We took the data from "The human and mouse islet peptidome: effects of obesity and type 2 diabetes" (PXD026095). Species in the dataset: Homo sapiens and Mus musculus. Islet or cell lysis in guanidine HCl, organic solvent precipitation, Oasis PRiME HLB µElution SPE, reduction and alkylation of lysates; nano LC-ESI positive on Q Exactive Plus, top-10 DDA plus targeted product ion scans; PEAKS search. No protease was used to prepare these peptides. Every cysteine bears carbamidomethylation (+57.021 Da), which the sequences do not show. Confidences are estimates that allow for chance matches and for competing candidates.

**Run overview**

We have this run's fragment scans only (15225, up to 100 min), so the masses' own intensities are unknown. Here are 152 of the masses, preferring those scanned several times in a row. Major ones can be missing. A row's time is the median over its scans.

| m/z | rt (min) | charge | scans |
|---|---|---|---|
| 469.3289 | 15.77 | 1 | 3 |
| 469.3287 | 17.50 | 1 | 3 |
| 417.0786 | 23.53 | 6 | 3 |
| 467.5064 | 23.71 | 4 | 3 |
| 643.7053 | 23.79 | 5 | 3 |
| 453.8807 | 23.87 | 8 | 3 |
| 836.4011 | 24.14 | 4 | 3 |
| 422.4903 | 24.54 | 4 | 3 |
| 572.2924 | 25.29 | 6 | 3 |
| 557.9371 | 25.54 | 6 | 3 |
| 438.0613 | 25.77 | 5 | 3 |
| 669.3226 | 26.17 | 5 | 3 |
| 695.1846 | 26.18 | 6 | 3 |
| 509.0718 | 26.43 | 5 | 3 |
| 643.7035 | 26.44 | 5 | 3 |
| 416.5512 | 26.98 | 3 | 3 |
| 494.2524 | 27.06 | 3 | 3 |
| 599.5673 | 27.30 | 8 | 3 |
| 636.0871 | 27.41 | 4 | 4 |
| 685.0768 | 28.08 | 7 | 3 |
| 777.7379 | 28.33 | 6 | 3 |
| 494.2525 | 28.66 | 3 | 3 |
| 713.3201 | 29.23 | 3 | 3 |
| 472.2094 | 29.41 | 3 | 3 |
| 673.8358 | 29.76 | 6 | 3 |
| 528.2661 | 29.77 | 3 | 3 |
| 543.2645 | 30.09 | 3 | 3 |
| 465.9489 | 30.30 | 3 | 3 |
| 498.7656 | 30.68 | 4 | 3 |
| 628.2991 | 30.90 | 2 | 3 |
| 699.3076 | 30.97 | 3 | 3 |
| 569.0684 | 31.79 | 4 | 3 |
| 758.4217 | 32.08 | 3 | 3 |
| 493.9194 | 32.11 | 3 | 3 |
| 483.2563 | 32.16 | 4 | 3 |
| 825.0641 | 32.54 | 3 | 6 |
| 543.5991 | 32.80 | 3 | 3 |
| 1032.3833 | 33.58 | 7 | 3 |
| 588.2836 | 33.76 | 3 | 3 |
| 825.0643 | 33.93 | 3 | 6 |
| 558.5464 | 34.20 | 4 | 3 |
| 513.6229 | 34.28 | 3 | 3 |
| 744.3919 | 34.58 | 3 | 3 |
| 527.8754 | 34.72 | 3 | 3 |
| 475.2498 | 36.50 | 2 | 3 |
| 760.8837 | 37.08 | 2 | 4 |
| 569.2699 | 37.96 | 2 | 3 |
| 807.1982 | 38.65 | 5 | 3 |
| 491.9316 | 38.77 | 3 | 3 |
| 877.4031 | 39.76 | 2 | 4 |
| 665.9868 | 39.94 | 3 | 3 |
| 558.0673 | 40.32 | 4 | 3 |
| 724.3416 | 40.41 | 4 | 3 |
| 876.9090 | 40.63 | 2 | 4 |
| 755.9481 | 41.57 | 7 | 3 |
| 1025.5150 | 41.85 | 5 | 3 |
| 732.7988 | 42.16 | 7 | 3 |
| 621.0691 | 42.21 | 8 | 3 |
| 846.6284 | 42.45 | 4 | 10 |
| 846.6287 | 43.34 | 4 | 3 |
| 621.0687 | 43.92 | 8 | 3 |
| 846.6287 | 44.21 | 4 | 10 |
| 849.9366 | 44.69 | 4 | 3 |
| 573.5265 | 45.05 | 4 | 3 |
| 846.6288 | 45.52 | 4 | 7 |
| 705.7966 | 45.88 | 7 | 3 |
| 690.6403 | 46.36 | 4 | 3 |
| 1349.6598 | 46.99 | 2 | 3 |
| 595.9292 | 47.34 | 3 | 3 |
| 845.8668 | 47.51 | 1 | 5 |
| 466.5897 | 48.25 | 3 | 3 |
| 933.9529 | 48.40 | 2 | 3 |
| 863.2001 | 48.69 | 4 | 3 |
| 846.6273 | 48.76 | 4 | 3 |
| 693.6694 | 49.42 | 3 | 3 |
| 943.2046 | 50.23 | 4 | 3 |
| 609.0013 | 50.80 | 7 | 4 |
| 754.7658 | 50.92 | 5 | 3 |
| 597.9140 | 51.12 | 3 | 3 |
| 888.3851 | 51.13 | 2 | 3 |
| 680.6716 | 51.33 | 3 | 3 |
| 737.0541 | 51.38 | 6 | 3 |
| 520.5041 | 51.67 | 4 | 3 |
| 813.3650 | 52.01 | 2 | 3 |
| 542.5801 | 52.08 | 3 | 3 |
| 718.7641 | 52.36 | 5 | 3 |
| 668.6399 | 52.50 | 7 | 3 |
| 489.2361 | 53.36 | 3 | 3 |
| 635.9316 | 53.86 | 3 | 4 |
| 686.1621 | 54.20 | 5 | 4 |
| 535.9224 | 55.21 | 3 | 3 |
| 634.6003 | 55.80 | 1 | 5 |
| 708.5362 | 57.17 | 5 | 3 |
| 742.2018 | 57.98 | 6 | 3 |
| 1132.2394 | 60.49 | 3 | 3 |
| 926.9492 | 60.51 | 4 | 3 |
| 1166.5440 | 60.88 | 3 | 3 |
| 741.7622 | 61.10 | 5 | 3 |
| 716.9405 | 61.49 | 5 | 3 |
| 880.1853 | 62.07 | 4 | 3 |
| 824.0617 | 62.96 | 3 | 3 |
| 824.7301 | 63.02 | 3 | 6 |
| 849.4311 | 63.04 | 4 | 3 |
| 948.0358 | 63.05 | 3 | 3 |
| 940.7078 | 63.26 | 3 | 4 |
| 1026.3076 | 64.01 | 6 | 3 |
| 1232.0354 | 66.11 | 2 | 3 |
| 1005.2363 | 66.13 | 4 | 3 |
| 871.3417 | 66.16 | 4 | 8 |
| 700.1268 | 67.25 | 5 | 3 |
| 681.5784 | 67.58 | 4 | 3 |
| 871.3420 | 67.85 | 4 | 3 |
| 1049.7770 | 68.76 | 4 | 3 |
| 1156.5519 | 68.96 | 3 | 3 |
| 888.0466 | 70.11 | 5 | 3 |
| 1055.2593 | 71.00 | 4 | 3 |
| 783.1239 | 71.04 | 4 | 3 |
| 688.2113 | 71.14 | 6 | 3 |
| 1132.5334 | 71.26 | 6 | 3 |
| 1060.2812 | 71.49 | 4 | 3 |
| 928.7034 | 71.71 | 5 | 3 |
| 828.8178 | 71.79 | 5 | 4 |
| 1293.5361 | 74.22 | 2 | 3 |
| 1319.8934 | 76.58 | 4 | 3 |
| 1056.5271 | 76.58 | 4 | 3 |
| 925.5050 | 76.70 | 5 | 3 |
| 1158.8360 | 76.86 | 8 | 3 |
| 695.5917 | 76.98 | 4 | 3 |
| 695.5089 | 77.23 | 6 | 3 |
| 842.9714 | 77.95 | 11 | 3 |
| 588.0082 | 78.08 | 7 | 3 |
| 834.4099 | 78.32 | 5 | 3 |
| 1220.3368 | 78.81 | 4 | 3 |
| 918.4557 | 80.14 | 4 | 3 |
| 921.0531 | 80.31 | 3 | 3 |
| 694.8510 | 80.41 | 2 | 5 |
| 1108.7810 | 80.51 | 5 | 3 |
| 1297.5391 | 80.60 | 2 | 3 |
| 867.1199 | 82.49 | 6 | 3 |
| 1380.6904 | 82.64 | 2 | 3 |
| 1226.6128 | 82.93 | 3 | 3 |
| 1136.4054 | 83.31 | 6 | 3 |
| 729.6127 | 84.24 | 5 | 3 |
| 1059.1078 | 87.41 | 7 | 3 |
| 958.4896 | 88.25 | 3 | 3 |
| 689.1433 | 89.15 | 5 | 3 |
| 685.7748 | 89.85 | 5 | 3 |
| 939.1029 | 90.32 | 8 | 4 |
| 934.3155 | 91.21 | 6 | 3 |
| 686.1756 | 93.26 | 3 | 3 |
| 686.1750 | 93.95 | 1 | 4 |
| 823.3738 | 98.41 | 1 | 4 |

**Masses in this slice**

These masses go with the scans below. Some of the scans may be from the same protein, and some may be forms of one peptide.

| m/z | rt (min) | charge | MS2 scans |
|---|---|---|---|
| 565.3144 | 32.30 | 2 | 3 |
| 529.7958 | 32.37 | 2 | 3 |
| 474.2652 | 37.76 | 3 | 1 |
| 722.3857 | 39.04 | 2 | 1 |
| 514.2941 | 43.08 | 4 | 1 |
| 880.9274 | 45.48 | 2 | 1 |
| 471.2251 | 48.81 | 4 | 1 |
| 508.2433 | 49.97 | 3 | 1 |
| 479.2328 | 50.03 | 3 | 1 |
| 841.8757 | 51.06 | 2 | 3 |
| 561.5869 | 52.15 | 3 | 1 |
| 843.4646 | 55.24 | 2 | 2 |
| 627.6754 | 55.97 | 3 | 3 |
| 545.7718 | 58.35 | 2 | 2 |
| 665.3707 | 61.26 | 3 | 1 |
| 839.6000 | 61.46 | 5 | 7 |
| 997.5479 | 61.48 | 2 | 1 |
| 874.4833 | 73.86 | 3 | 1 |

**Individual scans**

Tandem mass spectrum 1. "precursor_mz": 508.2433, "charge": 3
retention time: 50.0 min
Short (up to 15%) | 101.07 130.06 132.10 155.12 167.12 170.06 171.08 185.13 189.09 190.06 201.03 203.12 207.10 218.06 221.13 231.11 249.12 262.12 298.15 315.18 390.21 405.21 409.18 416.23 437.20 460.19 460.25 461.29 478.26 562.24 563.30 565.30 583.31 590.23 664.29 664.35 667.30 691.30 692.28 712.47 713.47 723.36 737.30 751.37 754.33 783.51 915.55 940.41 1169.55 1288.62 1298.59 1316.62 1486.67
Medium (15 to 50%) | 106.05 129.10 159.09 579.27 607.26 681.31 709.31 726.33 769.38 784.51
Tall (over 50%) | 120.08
Top candidate: GCKNFFWKTFTS
Posterior probability: 99%
Runners-up: n/a
Annotated peaks:
106.05  y1
120.08  imm F
159.09  imm W
189.09  y2-H2O
190.06  a2
207.10  y2
218.06  b2
221.13  internal TF-CO
249.12  internal TF
262.12  internal NF
315.18  internal WK
390.21  internal KNF
409.18  internal NFF
416.23  internal WKT
437.20  y4-H2O
460.19  b4
478.26  internal KTFT
565.30  y5-H2O
579.27  a5
583.31  y5
590.23  b5-NH3
607.26  b5
726.33  a6
737.30  b6-NH3
751.37  y6-H2O
754.33  b6
769.38  y6
940.41  b7
1169.55  b9
1288.62  y10-NH3
1316.62  b10

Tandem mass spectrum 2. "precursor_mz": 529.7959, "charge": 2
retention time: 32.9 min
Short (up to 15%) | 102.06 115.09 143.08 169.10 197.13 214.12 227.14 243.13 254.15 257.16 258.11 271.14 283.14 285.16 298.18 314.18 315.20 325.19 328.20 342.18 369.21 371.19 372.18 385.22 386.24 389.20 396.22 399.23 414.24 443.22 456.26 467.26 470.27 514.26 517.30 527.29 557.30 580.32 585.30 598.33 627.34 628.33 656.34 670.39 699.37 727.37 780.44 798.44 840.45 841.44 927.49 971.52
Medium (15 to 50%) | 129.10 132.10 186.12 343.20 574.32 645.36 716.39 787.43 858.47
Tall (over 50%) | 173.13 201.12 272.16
Top candidate: SLAAAAGKQEL
Posterior probability: 99%
Runners-up: n/a
Annotated peaks:
102.06  imm E
115.09  internal AA-CO
132.10  y1
143.08  internal AA
173.13  a2
186.12  internal GK
201.12  b2
214.12  internal AAA
243.13  y2-H2O
254.15  b3-H2O
257.16  internal KQ
258.11  internal QE
271.14  internal AAAG
272.16  b3
285.16  internal AAAA
314.18  internal GKQ
315.20  a4
325.19  b4-H2O
328.20  internal AAGK
343.20  b4
371.19  y3-H2O
385.22  y8-H2O^2
386.24  a5
389.20  y3
396.22  b5-H2O
414.24  b5
443.22  internal GKQE
467.26  b6-H2O
517.30  y4
557.30  y5-NH3
574.32  y5
627.34  y6-H2O
628.33  y6-NH3
645.36  y6
670.39  b8
699.37  y7-NH3
716.39  y7
780.44  b9-H2O
787.43  y8
798.44  b9
840.45  y9-H2O
841.44  y9-NH3
858.47  y9
927.49  b10

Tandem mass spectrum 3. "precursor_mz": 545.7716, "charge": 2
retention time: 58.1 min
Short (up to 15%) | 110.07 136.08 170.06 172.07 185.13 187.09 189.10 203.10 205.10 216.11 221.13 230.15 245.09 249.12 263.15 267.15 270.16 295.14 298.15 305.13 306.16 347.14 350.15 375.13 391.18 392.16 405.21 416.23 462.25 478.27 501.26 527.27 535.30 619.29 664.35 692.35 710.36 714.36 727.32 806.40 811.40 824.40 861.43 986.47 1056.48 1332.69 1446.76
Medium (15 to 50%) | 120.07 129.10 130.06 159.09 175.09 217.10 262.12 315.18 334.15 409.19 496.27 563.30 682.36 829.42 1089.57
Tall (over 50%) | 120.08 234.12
Top candidate: NFFWKTFT
Posterior probability: 95%
Runners-up: n/a
Annotated peaks:
120.07  y1
120.08  imm F
159.09  imm W
230.15  internal KT
234.12  a2
245.09  b2-NH3
249.12  y2-H2O
262.12  b2
267.15  internal FF-CO
295.14  internal FF
306.16  internal FW-CO
315.18  internal WK
334.15  internal FW
391.18  b3-H2O
392.16  b3-NH3
409.19  b3
416.23  internal WKT
462.25  internal FWK
478.27  y4-H2O
496.27  y4
563.30  internal FWKT
664.35  y5-H2O
682.36  y5
806.40  b6-H2O
811.40  y6-H2O
824.40  b6
829.42  y6

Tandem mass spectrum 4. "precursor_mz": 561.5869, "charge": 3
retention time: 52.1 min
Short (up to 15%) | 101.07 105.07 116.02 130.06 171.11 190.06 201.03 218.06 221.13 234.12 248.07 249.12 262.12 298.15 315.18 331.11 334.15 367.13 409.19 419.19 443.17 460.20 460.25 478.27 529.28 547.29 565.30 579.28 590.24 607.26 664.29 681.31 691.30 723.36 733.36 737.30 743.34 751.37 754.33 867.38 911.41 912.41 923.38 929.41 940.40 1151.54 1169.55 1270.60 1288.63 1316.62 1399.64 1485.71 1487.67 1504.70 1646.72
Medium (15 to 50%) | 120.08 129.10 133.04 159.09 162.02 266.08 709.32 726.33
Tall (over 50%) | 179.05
Against scan 1, the neutral mass is about 160.03 Da heavier. The peaks in common include that scan's b2, b4, b5, b6, b7, b9 and b10. Shifted by that mass: scan 1's y1 to 266.08 (y2 here), y2 to 367.13 (y3 here), y5 to 743.34 (y6 here), y6 to 929.41 (y7 here).
Top candidate: GCKNFFWKTFTSC
Posterior probability: 99%
Runners-up: n/a
Annotated peaks:
120.08  imm F
133.04  imm C(cam)
159.09  imm W
179.05  y1
190.06  a2
218.06  b2
221.13  internal TF-CO
234.12  internal NF-CO
248.07  y2-H2O
249.12  internal TF
262.12  internal NF
266.08  y2
315.18  internal WK
334.15  internal FW
367.13  y3
409.19  internal NFF
443.17  b4-NH3
460.20  b4
478.27  internal KTFT
590.24  b5-NH3
607.26  b5
737.30  b6-NH3
743.34  y6
754.33  b6
911.41  y7-H2O
912.41  a7
923.38  b7-NH3
929.41  y7
940.40  b7
1151.54  b9-H2O
1169.55  b9
1288.63  a10
1316.62  b10
1399.64  b11-H2O
1487.67  b12-NH3
1504.70  b12

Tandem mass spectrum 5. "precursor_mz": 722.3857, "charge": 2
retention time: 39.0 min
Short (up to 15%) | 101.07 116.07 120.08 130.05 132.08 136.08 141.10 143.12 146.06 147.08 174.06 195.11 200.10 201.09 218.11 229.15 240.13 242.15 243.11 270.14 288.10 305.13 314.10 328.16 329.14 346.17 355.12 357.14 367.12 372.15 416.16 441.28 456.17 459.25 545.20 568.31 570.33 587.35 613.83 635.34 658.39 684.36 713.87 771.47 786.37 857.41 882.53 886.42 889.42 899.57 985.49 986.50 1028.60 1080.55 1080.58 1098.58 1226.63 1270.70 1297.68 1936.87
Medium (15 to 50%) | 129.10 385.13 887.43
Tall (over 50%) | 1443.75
Top candidate: (ac)-MNQEKLAKLQAQ
Posterior probability: 99%
Runners-up: n/a
Annotated peaks:
101.07  imm Q
130.05  y1-NH3
146.06  a1
147.08  y1
174.06  b1
200.10  y2-H2O
201.09  y2-NH3
218.11  y2
288.10  b2
328.16  y3-H2O
329.14  y3-NH3
346.17  y3
372.15  internal NQE
416.16  b3
441.28  internal AKLQ
459.25  y4
545.20  b4
570.33  y5-NH3
587.35  y5
613.83  b10^2
658.39  y6
713.87  precursor-NH3^2
771.47  y7
786.37  b6
857.41  b7
882.53  y8-NH3
899.57  y8
1028.60  y9
1080.58  b9-H2O
1098.58  b9
1270.70  y11
1297.68  b11
1443.75  precursor

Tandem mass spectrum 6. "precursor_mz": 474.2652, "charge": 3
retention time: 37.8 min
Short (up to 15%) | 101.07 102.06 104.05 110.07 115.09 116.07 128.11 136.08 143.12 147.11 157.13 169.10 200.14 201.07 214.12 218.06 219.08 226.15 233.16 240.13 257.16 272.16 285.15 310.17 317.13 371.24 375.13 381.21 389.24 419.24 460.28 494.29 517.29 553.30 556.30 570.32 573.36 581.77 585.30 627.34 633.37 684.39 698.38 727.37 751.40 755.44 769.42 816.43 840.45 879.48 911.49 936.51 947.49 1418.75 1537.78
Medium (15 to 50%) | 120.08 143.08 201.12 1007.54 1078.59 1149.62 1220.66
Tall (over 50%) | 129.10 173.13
Compared with scan 2, this peptide measures about 362.20 Da heavier. The peaks in common include scan 2's b2 and b3. Moved by the same mass: scan 2's y1 to 494.29 (y4 here), y3 to 751.40 (y6 here), y4 to 879.48 (y7 here), y5 to 936.51 (y8 here), y6 to 1007.54 (y9 here).
Top candidate: SLAAAAGKQELAKY
Posterior probability: 99%
Runners-up: n/a
Annotated peaks:
101.07  imm Q
102.06  imm E
115.09  internal AA-CO
136.08  imm Y
143.08  internal AA
173.13  a2
200.14  internal AK
201.12  b2
214.12  internal AAA
257.16  internal KQ
272.16  b3
285.15  internal AAAA
310.17  y2
381.21  y3
494.29  y4
556.30  b12^2
751.40  y6
879.48  y7
936.51  y8
1007.54  y9
1078.59  y10
1149.62  y11
1220.66  y12

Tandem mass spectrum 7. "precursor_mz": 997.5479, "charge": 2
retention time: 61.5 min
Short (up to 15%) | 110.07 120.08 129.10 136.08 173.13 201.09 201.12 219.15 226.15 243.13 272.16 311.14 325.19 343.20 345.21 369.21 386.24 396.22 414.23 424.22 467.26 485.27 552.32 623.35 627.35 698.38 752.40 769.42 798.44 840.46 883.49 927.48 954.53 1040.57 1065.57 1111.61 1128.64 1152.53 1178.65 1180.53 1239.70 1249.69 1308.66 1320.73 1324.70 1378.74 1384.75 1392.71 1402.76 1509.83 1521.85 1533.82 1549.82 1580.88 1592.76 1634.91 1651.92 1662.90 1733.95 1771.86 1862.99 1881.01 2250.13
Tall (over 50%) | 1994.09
Relative to scan 6, the neutral mass is about 573.31 Da heavier. The peaks in common include scan 6's b2 and b3. Shifted by that mass: scan 6's y2 to 883.49 (y7 here), y3 to 954.53 (y8 here), y6 to 1324.70 (y11 here), y8 to 1509.83 (y13 here), y9 to 1580.88 (y14 here).
Top candidate: SLAAAAGKQELAKYFLAEL
Posterior probability: 99%
Runners-up: n/a
Annotated peaks:
120.08  imm F
136.08  imm Y
173.13  a2
201.09  internal AE
201.12  b2
243.13  y2-H2O
272.16  b3
311.14  internal YF
325.19  b4-H2O
343.20  b4
386.24  a5
396.22  b5-H2O
414.23  b5
424.22  internal YFL
467.26  b6-H2O
485.27  b6
552.32  internal KYFL
798.44  b9
883.49  y7
927.48  b10
954.53  y8
1040.57  b11
1111.61  b12
1178.65  y10-H2O
1239.70  b13
1324.70  y11
1384.75  b14-H2O
1402.76  b14
1509.83  y13
1549.82  b15
1580.88  y14
1634.91  a16
1651.92  y15
1662.90  b16
1733.95  b17
1862.99  b18
1994.09  precursor

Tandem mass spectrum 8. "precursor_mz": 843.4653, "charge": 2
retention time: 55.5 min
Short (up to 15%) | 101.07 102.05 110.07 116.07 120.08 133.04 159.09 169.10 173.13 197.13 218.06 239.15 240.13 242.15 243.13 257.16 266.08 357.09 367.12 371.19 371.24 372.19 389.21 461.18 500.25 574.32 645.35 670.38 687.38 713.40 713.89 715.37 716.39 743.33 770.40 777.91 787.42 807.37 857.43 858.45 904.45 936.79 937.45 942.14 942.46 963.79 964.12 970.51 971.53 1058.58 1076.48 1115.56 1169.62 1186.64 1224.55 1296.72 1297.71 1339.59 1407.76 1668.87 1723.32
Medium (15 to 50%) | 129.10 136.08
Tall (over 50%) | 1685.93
Compared with scan 2, the neutral mass is about 627.34 Da heavier. Recurring here: scan 2's y5, y6, y7, y8 and y9. Shifted by that mass: that scan's b8 to 1297.71 (b13 here).
Top candidate: (pyro)-QFLQKSLAAAAGKQEL
Posterior probability: 99%
Runners-up: n/a
Annotated peaks:
101.07  imm Q
102.05  imm E
120.08  imm F
243.13  y2-H2O
257.16  internal AGK
371.19  y3-H2O
372.19  b3
500.25  b4
574.32  y5
645.35  y6
687.38  a6
713.40  b14^2
715.37  b6
716.39  y7
770.40  y8-NH3
777.91  b15^2
787.42  y8
858.45  y9
971.53  y10
1058.58  y11
1169.62  b12
1296.72  y13-H2O
1297.71  b13
1407.76  b14-H2O

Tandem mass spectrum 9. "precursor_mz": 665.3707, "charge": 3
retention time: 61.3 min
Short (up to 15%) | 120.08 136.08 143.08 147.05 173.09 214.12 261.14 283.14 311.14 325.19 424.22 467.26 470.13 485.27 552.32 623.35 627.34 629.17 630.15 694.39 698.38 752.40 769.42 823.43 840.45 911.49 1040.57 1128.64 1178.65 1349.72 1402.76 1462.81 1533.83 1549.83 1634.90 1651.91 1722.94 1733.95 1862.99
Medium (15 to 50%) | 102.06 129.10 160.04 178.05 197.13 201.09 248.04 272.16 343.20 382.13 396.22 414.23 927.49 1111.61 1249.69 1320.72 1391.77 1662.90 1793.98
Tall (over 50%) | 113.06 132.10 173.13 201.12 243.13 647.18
The same neutral mass as scan 7, at another charge and at about the same time. Recurring here: scan 7's b11, b12, b14, b15, b16, b17, b18 and y15.
Top candidate: SLAAAAGKQELAKYFLAEL
Posterior probability: 99%
Runners-up: n/a
Annotated peaks:
102.06  imm E
120.08  imm F
132.10  y1
136.08  imm Y
143.08  internal AA
173.09  internal AE-CO
173.13  a2
201.09  internal AE
201.12  b2
214.12  internal AAA
243.13  y2-H2O
261.14  y2
272.16  b3
283.14  internal YF-CO
311.14  internal YF
325.19  b4-H2O
343.20  b4
396.22  b5-H2O
414.23  b5
424.22  internal YFL
467.26  b6-H2O
485.27  b6
552.32  internal KYFL
927.49  b10
1040.57  b11
1111.61  b12
1178.65  y10-H2O
1402.76  b14
1549.83  b15
1651.91  y15
1662.90  b16
1722.94  y16
1733.95  b17
1793.98  y17
1862.99  b18

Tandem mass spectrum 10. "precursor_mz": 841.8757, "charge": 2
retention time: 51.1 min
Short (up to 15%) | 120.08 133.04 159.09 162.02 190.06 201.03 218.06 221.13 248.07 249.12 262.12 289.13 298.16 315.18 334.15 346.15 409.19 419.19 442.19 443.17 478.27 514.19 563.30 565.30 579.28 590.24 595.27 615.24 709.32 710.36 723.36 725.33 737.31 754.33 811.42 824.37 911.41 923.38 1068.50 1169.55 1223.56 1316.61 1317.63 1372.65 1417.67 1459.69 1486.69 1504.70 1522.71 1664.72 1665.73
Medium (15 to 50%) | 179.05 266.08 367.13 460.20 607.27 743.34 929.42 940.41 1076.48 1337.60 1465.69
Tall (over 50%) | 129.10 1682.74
The same neutral mass as scan 4, at another charge. The peaks in common include scan 4's b9, b10, b12, y1, y2, y3, y6 and y7.
Top candidate: GCKNFFWKTFTSC
Posterior probability: 99%
Runners-up: n/a
Annotated peaks:
120.08  imm F
133.04  imm C(cam)
159.09  imm W
179.05  y1
190.06  a2
218.06  b2
221.13  internal TF-CO
248.07  y2-H2O
249.12  internal TF
262.12  internal NF
266.08  y2
289.13  internal CK
315.18  internal WK
334.15  internal FW
346.15  b3
367.13  y3
409.19  internal NFF
442.19  b4-H2O
443.17  b4-NH3
460.20  b4
478.27  internal KTFT
514.19  y4
590.24  b5-NH3
595.27  internal NFFW
607.27  b5
615.24  y5
725.33  y6-H2O
737.31  b6-NH3
743.34  y6
754.33  b6
911.41  y7-H2O
923.38  b7-NH3
929.42  y7
940.41  b7
1068.50  b8
1076.48  y8
1169.55  b9
1223.56  y9
1316.61  b10
1337.60  y10
1417.67  b11
1465.69  y11
1486.69  b12-H2O
1504.70  b12
1682.74  precursor

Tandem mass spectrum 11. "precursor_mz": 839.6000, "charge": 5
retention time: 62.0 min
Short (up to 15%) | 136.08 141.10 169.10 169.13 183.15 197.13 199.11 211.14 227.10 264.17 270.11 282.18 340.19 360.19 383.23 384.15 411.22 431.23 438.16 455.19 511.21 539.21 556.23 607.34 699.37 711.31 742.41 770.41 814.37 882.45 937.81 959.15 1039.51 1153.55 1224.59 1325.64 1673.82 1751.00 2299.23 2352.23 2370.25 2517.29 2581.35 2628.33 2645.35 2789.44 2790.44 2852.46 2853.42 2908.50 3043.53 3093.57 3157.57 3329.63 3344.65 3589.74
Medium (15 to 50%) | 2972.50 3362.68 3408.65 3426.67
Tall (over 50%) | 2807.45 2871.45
Top candidate: unknown

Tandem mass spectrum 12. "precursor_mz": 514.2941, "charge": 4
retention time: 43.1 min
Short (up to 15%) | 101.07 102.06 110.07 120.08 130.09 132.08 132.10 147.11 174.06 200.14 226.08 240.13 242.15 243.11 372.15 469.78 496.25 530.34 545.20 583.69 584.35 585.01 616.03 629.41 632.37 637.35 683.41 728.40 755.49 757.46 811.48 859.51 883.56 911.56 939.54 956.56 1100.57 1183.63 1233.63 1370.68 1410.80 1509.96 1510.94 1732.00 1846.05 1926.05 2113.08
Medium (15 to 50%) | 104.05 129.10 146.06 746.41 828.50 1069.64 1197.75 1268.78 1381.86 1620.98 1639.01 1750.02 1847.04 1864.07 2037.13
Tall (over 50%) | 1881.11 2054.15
Against scan 5, this peptide measures about 610.39 Da heavier. Shared peaks include scan 5's b1 and b4. Shifted by that mass: scan 5's y1 to 757.46 (y7 here), y2 to 828.50 (y8 here), y3 to 956.56 (y9 here), y4 to 1069.64 (y10 here), y5 to 1197.75 (y11 here).
Top candidate: (ac)-MNQEKLAKLQAQVRIGGK
Posterior probability: 99%
Runners-up: n/a
Annotated peaks:
101.07  imm Q
102.06  imm E
104.05  imm M
129.10  y1-H2O
130.09  y1-NH3
146.06  a1
147.11  y1
174.06  b1
200.14  internal AK
242.15  internal LQ
243.11  internal NQ
372.15  internal NQE
530.34  y5
545.20  b4
629.41  y6
755.49  y14^2
757.46  y7
811.48  y8-NH3
828.50  y8
939.54  y9-NH3
956.56  y9
1069.64  y10
1197.75  y11
1268.78  y12
1381.86  y13
1509.96  y14
1620.98  y15-H2O
1639.01  y15
1750.02  y16-NH3
1864.07  y17-NH3
1881.11  y17
2054.15  precursor

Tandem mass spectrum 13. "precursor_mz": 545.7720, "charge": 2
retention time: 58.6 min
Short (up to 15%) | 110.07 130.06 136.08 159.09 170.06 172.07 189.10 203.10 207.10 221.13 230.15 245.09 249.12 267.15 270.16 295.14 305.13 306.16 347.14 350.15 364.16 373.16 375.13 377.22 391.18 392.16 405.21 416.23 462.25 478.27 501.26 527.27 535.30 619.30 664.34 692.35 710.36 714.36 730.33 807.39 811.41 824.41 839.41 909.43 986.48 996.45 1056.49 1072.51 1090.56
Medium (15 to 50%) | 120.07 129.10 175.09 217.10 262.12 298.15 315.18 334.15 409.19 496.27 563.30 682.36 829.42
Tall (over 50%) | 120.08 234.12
The same precursor as scan 3. Shared peaks include that scan's b2, b3, b6, y1, y4, y5 and y6.
Top candidate: NFFWKTFT
Posterior probability: 95%
Runners-up: n/a
Annotated peaks:
120.07  y1
120.08  imm F
159.09  imm W
230.15  internal KT
234.12  a2
245.09  b2-NH3
249.12  y2-H2O
262.12  b2
267.15  internal FF-CO
295.14  internal FF
306.16  internal FW-CO
315.18  internal WK
334.15  internal FW
377.22  internal KTF
391.18  b3-H2O
392.16  b3-NH3
409.19  b3
416.23  internal WKT
462.25  internal FWK
478.27  y4-H2O
496.27  y4
563.30  internal FWKT
664.34  y5-H2O
682.36  y5
811.41  y6-H2O
824.41  b6
829.42  y6

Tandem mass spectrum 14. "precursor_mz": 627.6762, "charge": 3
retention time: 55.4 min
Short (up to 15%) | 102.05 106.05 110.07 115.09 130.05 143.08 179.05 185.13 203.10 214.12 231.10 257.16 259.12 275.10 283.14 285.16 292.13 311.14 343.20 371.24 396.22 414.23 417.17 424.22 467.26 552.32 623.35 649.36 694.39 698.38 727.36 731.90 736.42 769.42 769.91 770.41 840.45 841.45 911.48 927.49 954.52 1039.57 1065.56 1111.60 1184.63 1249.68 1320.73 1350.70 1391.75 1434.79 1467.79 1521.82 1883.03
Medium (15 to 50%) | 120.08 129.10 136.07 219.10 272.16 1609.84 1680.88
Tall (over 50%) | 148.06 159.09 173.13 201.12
Relative to scan 7, this peptide measures about 113.07 Da lighter. Shared peaks include that scan's b2, b3, b4, b5, b10 and b12. Moved by the same mass: that scan's y7 to 770.41 (y6 here), y8 to 841.45 (y7 here), y14 to 1467.79 (y13 here).
Top candidate: SLAAAAGKQELAKYFLAE
Posterior probability: 99%
Runners-up: n/a
Annotated peaks:
102.05  imm E
115.09  internal AA-CO
120.08  imm F
130.05  y1-H2O
136.07  imm Y
143.08  internal AA
148.06  y1
173.13  a2
185.13  internal LA
201.12  b2
214.12  internal AAA
219.10  y2
257.16  internal KQ
272.16  b3
283.14  internal YF-CO
285.16  internal AAAA
311.14  internal YF
343.20  b4
396.22  b5-H2O
414.23  b5
424.22  internal YFL
467.26  b6-H2O
552.32  internal KYFL
769.91  y14^2
770.41  y6
841.45  y7
927.49  b10
954.52  y8
1065.56  y9-H2O
1111.60  b12
1467.79  y13
1609.84  y15
1680.88  y16

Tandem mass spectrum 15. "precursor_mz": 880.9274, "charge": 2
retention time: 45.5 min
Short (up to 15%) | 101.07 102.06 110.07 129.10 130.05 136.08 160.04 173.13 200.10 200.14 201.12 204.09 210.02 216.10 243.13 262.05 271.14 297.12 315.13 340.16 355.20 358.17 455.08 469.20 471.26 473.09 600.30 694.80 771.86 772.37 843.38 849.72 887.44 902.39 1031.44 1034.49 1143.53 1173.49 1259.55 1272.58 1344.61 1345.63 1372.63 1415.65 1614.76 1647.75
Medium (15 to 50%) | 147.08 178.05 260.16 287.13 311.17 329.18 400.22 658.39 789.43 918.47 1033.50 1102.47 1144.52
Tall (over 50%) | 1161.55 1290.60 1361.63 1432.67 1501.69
Top candidate: LSQAAEQDEMRLELQ
Posterior probability: 99%
Runners-up: n/a
Annotated peaks:
102.06  imm E
130.05  y1-NH3
147.08  y1
173.13  a2
200.10  internal QA
201.12  b2
216.10  internal SQ
243.13  y2-NH3
260.16  y2
271.14  internal QAA
287.13  internal SQA
311.17  b3-H2O
329.18  b3
358.17  internal SQAA
400.22  b4
471.26  b5
600.30  b6
658.39  y5
771.86  y13-H2O^2
789.43  y6
843.38  b8
918.47  y7
1033.50  y8
1143.53  y9-H2O
1144.52  y9-NH3
1161.55  y9
1259.55  b11
1272.58  y10-H2O
1290.60  y10
1344.61  y11-NH3
1361.63  y11
1372.63  b12
1415.65  y12-NH3
1432.67  y12
1501.69  b13
1614.76  b14
1647.75  y14

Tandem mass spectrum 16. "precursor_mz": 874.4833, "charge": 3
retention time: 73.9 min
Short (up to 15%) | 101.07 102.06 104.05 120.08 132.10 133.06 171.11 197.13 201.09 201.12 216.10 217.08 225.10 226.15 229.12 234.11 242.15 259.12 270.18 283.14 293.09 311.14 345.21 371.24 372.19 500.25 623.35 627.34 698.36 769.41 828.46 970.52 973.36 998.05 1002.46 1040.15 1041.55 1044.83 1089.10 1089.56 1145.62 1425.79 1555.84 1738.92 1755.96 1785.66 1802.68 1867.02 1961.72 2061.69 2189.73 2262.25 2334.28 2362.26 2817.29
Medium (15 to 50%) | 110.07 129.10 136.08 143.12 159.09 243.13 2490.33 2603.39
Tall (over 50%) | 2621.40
Against scan 9, this peptide measures about 627.34 Da heavier. The peaks in common include that scan's y1. Moved by the same mass: that scan's b2 to 828.46 (b7 here), b4 to 970.52 (b9 here), b5 to 1041.55 (b10 here), b12 to 1738.92 (b17 here), b18 to 2490.33 (b23 here).
Top candidate: (pyro)-QFLQKSLAAAAGKQELAKYFLAEL
Posterior probability: 90%
Runners-up: n/a
Annotated peaks:
101.07  imm Q
102.06  imm E
120.08  imm F
132.10  y1
136.08  imm Y
243.13  y2-H2O
372.19  b3
500.25  b4
698.36  b6-NH3
769.41  b15-NH3^2
828.46  b7
970.52  b9
1041.55  b10
1089.10  b20^2
1145.62  b21^2
1425.79  b14
1738.92  b17
1867.02  b18
2490.33  b23

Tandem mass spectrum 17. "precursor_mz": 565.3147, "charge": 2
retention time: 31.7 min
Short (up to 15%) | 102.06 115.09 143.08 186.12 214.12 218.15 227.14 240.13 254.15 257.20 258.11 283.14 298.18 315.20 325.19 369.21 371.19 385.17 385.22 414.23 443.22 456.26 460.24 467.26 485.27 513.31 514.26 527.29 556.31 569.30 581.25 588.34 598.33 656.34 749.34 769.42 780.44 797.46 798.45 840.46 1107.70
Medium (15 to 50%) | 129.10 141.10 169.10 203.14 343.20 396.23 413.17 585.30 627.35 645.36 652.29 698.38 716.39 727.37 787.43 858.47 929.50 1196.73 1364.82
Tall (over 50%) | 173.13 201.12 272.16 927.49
Relative to scan 2, this peptide measures about 71.04 Da heavier. Shared peaks include that scan's b2, b3, b4, b5, b9 and b10. Moved by the same mass: scan 2's y1 to 203.14 (y2 here), y3 to 460.24 (y4 here), y4 to 588.34 (y5 here), y5 to 645.36 (y6 here), y6 to 716.39 (y7 here).
Top candidate: SLAAAAGKQELA
Posterior probability: 99%
Runners-up: n/a
Annotated peaks:
102.06  imm E
115.09  internal AA-CO
143.08  internal AA
173.13  a2
186.12  internal GK
201.12  b2
203.14  y2
214.12  internal AAA
254.15  b3-H2O
258.11  internal QE
272.16  b3
315.20  a4
325.19  b4-H2O
343.20  b4
371.19  internal QEL
385.22  internal AGKQ
396.23  b5-H2O
414.23  b5
443.22  internal GKQE
456.26  y10-H2O^2
460.24  y4
467.26  b6-H2O
485.27  b6
556.31  precursor-H2O^2
588.34  y5
627.35  y6-H2O
645.36  y6
698.38  y7-H2O
716.39  y7
769.42  y8-H2O
780.44  b9-H2O
787.43  y8
798.45  b9
840.46  y9-H2O
858.47  y9
927.49  b10
929.50  y10

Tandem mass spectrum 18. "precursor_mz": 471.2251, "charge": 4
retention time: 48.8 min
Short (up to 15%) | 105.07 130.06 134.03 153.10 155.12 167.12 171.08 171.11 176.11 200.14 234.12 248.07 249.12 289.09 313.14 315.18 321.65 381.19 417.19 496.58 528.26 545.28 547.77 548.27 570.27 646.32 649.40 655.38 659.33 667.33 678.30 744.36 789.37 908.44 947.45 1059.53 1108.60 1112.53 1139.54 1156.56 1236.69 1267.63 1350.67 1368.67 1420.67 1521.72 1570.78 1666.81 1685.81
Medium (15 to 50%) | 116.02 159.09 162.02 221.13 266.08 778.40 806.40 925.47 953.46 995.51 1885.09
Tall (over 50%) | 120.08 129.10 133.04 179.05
Compared with scan 4, this peptide measures about 199.13 Da heavier. Shared peaks include scan 4's y1 and y2. Moved by the same mass: that scan's b2 to 417.19 (b4 here), b4 to 659.33 (b6 here), b5 to 806.40 (b7 here), b6 to 953.46 (b8 here), b7 to 1139.54 (b9 here).
Top candidate: KAGCKNFFWKTFTSC
Posterior probability: 99%
Runners-up: n/a
Annotated peaks:
120.08  b3-H2O^2
133.04  imm C(cam)
159.09  imm W
179.05  y1
200.14  b2
221.13  internal TF-CO
248.07  y2-H2O
249.12  internal TF
266.08  y2
289.09  internal AGC
315.18  internal WK
321.65  b6-NH3^2
417.19  b4
528.26  b5-NH3
545.28  b5
570.27  b9^2
659.33  b6
778.40  a7
789.37  b7-NH3
806.40  b7
925.47  a8
953.46  b8
1139.54  b9
1267.63  b10
1350.67  b11-H2O
1368.67  b11
1685.81  b14-H2O

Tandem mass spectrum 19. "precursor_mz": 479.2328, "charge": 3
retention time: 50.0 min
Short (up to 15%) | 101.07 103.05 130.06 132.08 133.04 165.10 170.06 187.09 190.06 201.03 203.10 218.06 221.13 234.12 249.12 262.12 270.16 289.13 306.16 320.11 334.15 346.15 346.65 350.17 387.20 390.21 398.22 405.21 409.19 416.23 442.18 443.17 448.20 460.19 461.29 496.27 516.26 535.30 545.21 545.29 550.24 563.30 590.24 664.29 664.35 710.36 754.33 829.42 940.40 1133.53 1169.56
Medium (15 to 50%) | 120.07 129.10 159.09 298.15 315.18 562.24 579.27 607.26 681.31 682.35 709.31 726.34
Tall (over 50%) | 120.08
Relative to scan 1, the neutral mass is about 87.03 Da lighter. The peaks in common include that scan's b2, b4, b5, b6, b7 and b9. Moved by the same mass: scan 1's y2 to 120.07 (y1 here), y5 to 496.27 (y4 here), y6 to 682.35 (y5 here).
Top candidate: GCKNFFWKTFT
Posterior probability: 99%
Runners-up: n/a
Annotated peaks:
120.07  y1
120.08  imm F
133.04  imm C(cam)
159.09  imm W
190.06  a2
218.06  b2
234.12  internal NF-CO
249.12  y2-H2O
262.12  internal NF
289.13  internal CK
306.16  internal FW-CO
315.18  internal WK
334.15  internal FW
346.15  b3
350.17  y3-H2O
390.21  internal KNF
398.22  internal WKT-H2O
409.19  internal NFF
416.23  internal WKT
442.18  b4-H2O
443.17  b4-NH3
460.19  b4
496.27  y4
550.24  internal CKNF
579.27  a5
590.24  b5-NH3
607.26  b5
664.35  y5-H2O
681.31  y10-NH3^2
682.35  y5
726.34  a6
754.33  b6
829.42  y6
940.40  b7
1169.56  b9

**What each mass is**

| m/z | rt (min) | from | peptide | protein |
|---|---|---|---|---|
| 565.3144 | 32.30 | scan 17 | SLAAAAGKQELA | SST |
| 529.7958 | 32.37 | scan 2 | SLAAAAGKQEL | SST |
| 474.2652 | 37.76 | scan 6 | SLAAAAGKQELAKY | SST |
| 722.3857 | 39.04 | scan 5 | (ac)-MNQEKLAKLQAQ | BTF3 (or a close relative) |
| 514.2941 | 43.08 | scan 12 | (ac)-MNQEKLAKLQAQVRIGGK | BTF3 (or a close relative) |
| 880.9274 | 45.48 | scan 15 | LSQAAEQDEMRLELQ | SST |
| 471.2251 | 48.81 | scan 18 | KAGCKNFFWKTFTSC | SST |
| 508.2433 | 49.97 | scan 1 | GCKNFFWKTFTS | SST |
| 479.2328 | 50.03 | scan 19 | GCKNFFWKTFT | SST |
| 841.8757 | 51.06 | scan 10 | GCKNFFWKTFTSC | SST |
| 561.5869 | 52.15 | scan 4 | GCKNFFWKTFTSC | SST |
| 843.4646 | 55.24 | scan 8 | (pyro)-QFLQKSLAAAAGKQEL | SST |
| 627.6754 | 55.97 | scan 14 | SLAAAAGKQELAKYFLAE | SST |
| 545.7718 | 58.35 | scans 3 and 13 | NFFWKTFT | SST |
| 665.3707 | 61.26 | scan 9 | SLAAAAGKQELAKYFLAEL | SST |
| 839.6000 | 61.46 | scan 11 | not assigned | - |
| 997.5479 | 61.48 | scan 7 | SLAAAAGKQELAKYFLAEL | SST |
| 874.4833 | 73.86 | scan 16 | (pyro)-QFLQKSLAAAAGKQELAKYFLAEL | SST |

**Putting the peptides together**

- Scans 1, 2, 3, 4, 6, 7, 8, 9, 10, 13, 14, 15, 16, 17, 18 and 19: 13 peptides of Somatostatin (SST, P61278, Homo sapiens). These scans cover residues 33-56, 73-87 and 102-116 of its 116 residues.
- Scans 5 and 12: 2 peptides of Transcription factor BTF3 (BTF3, P20290, Homo sapiens). These scans cover residues 50-67 of its 206 residues. Each could also come from a close relative.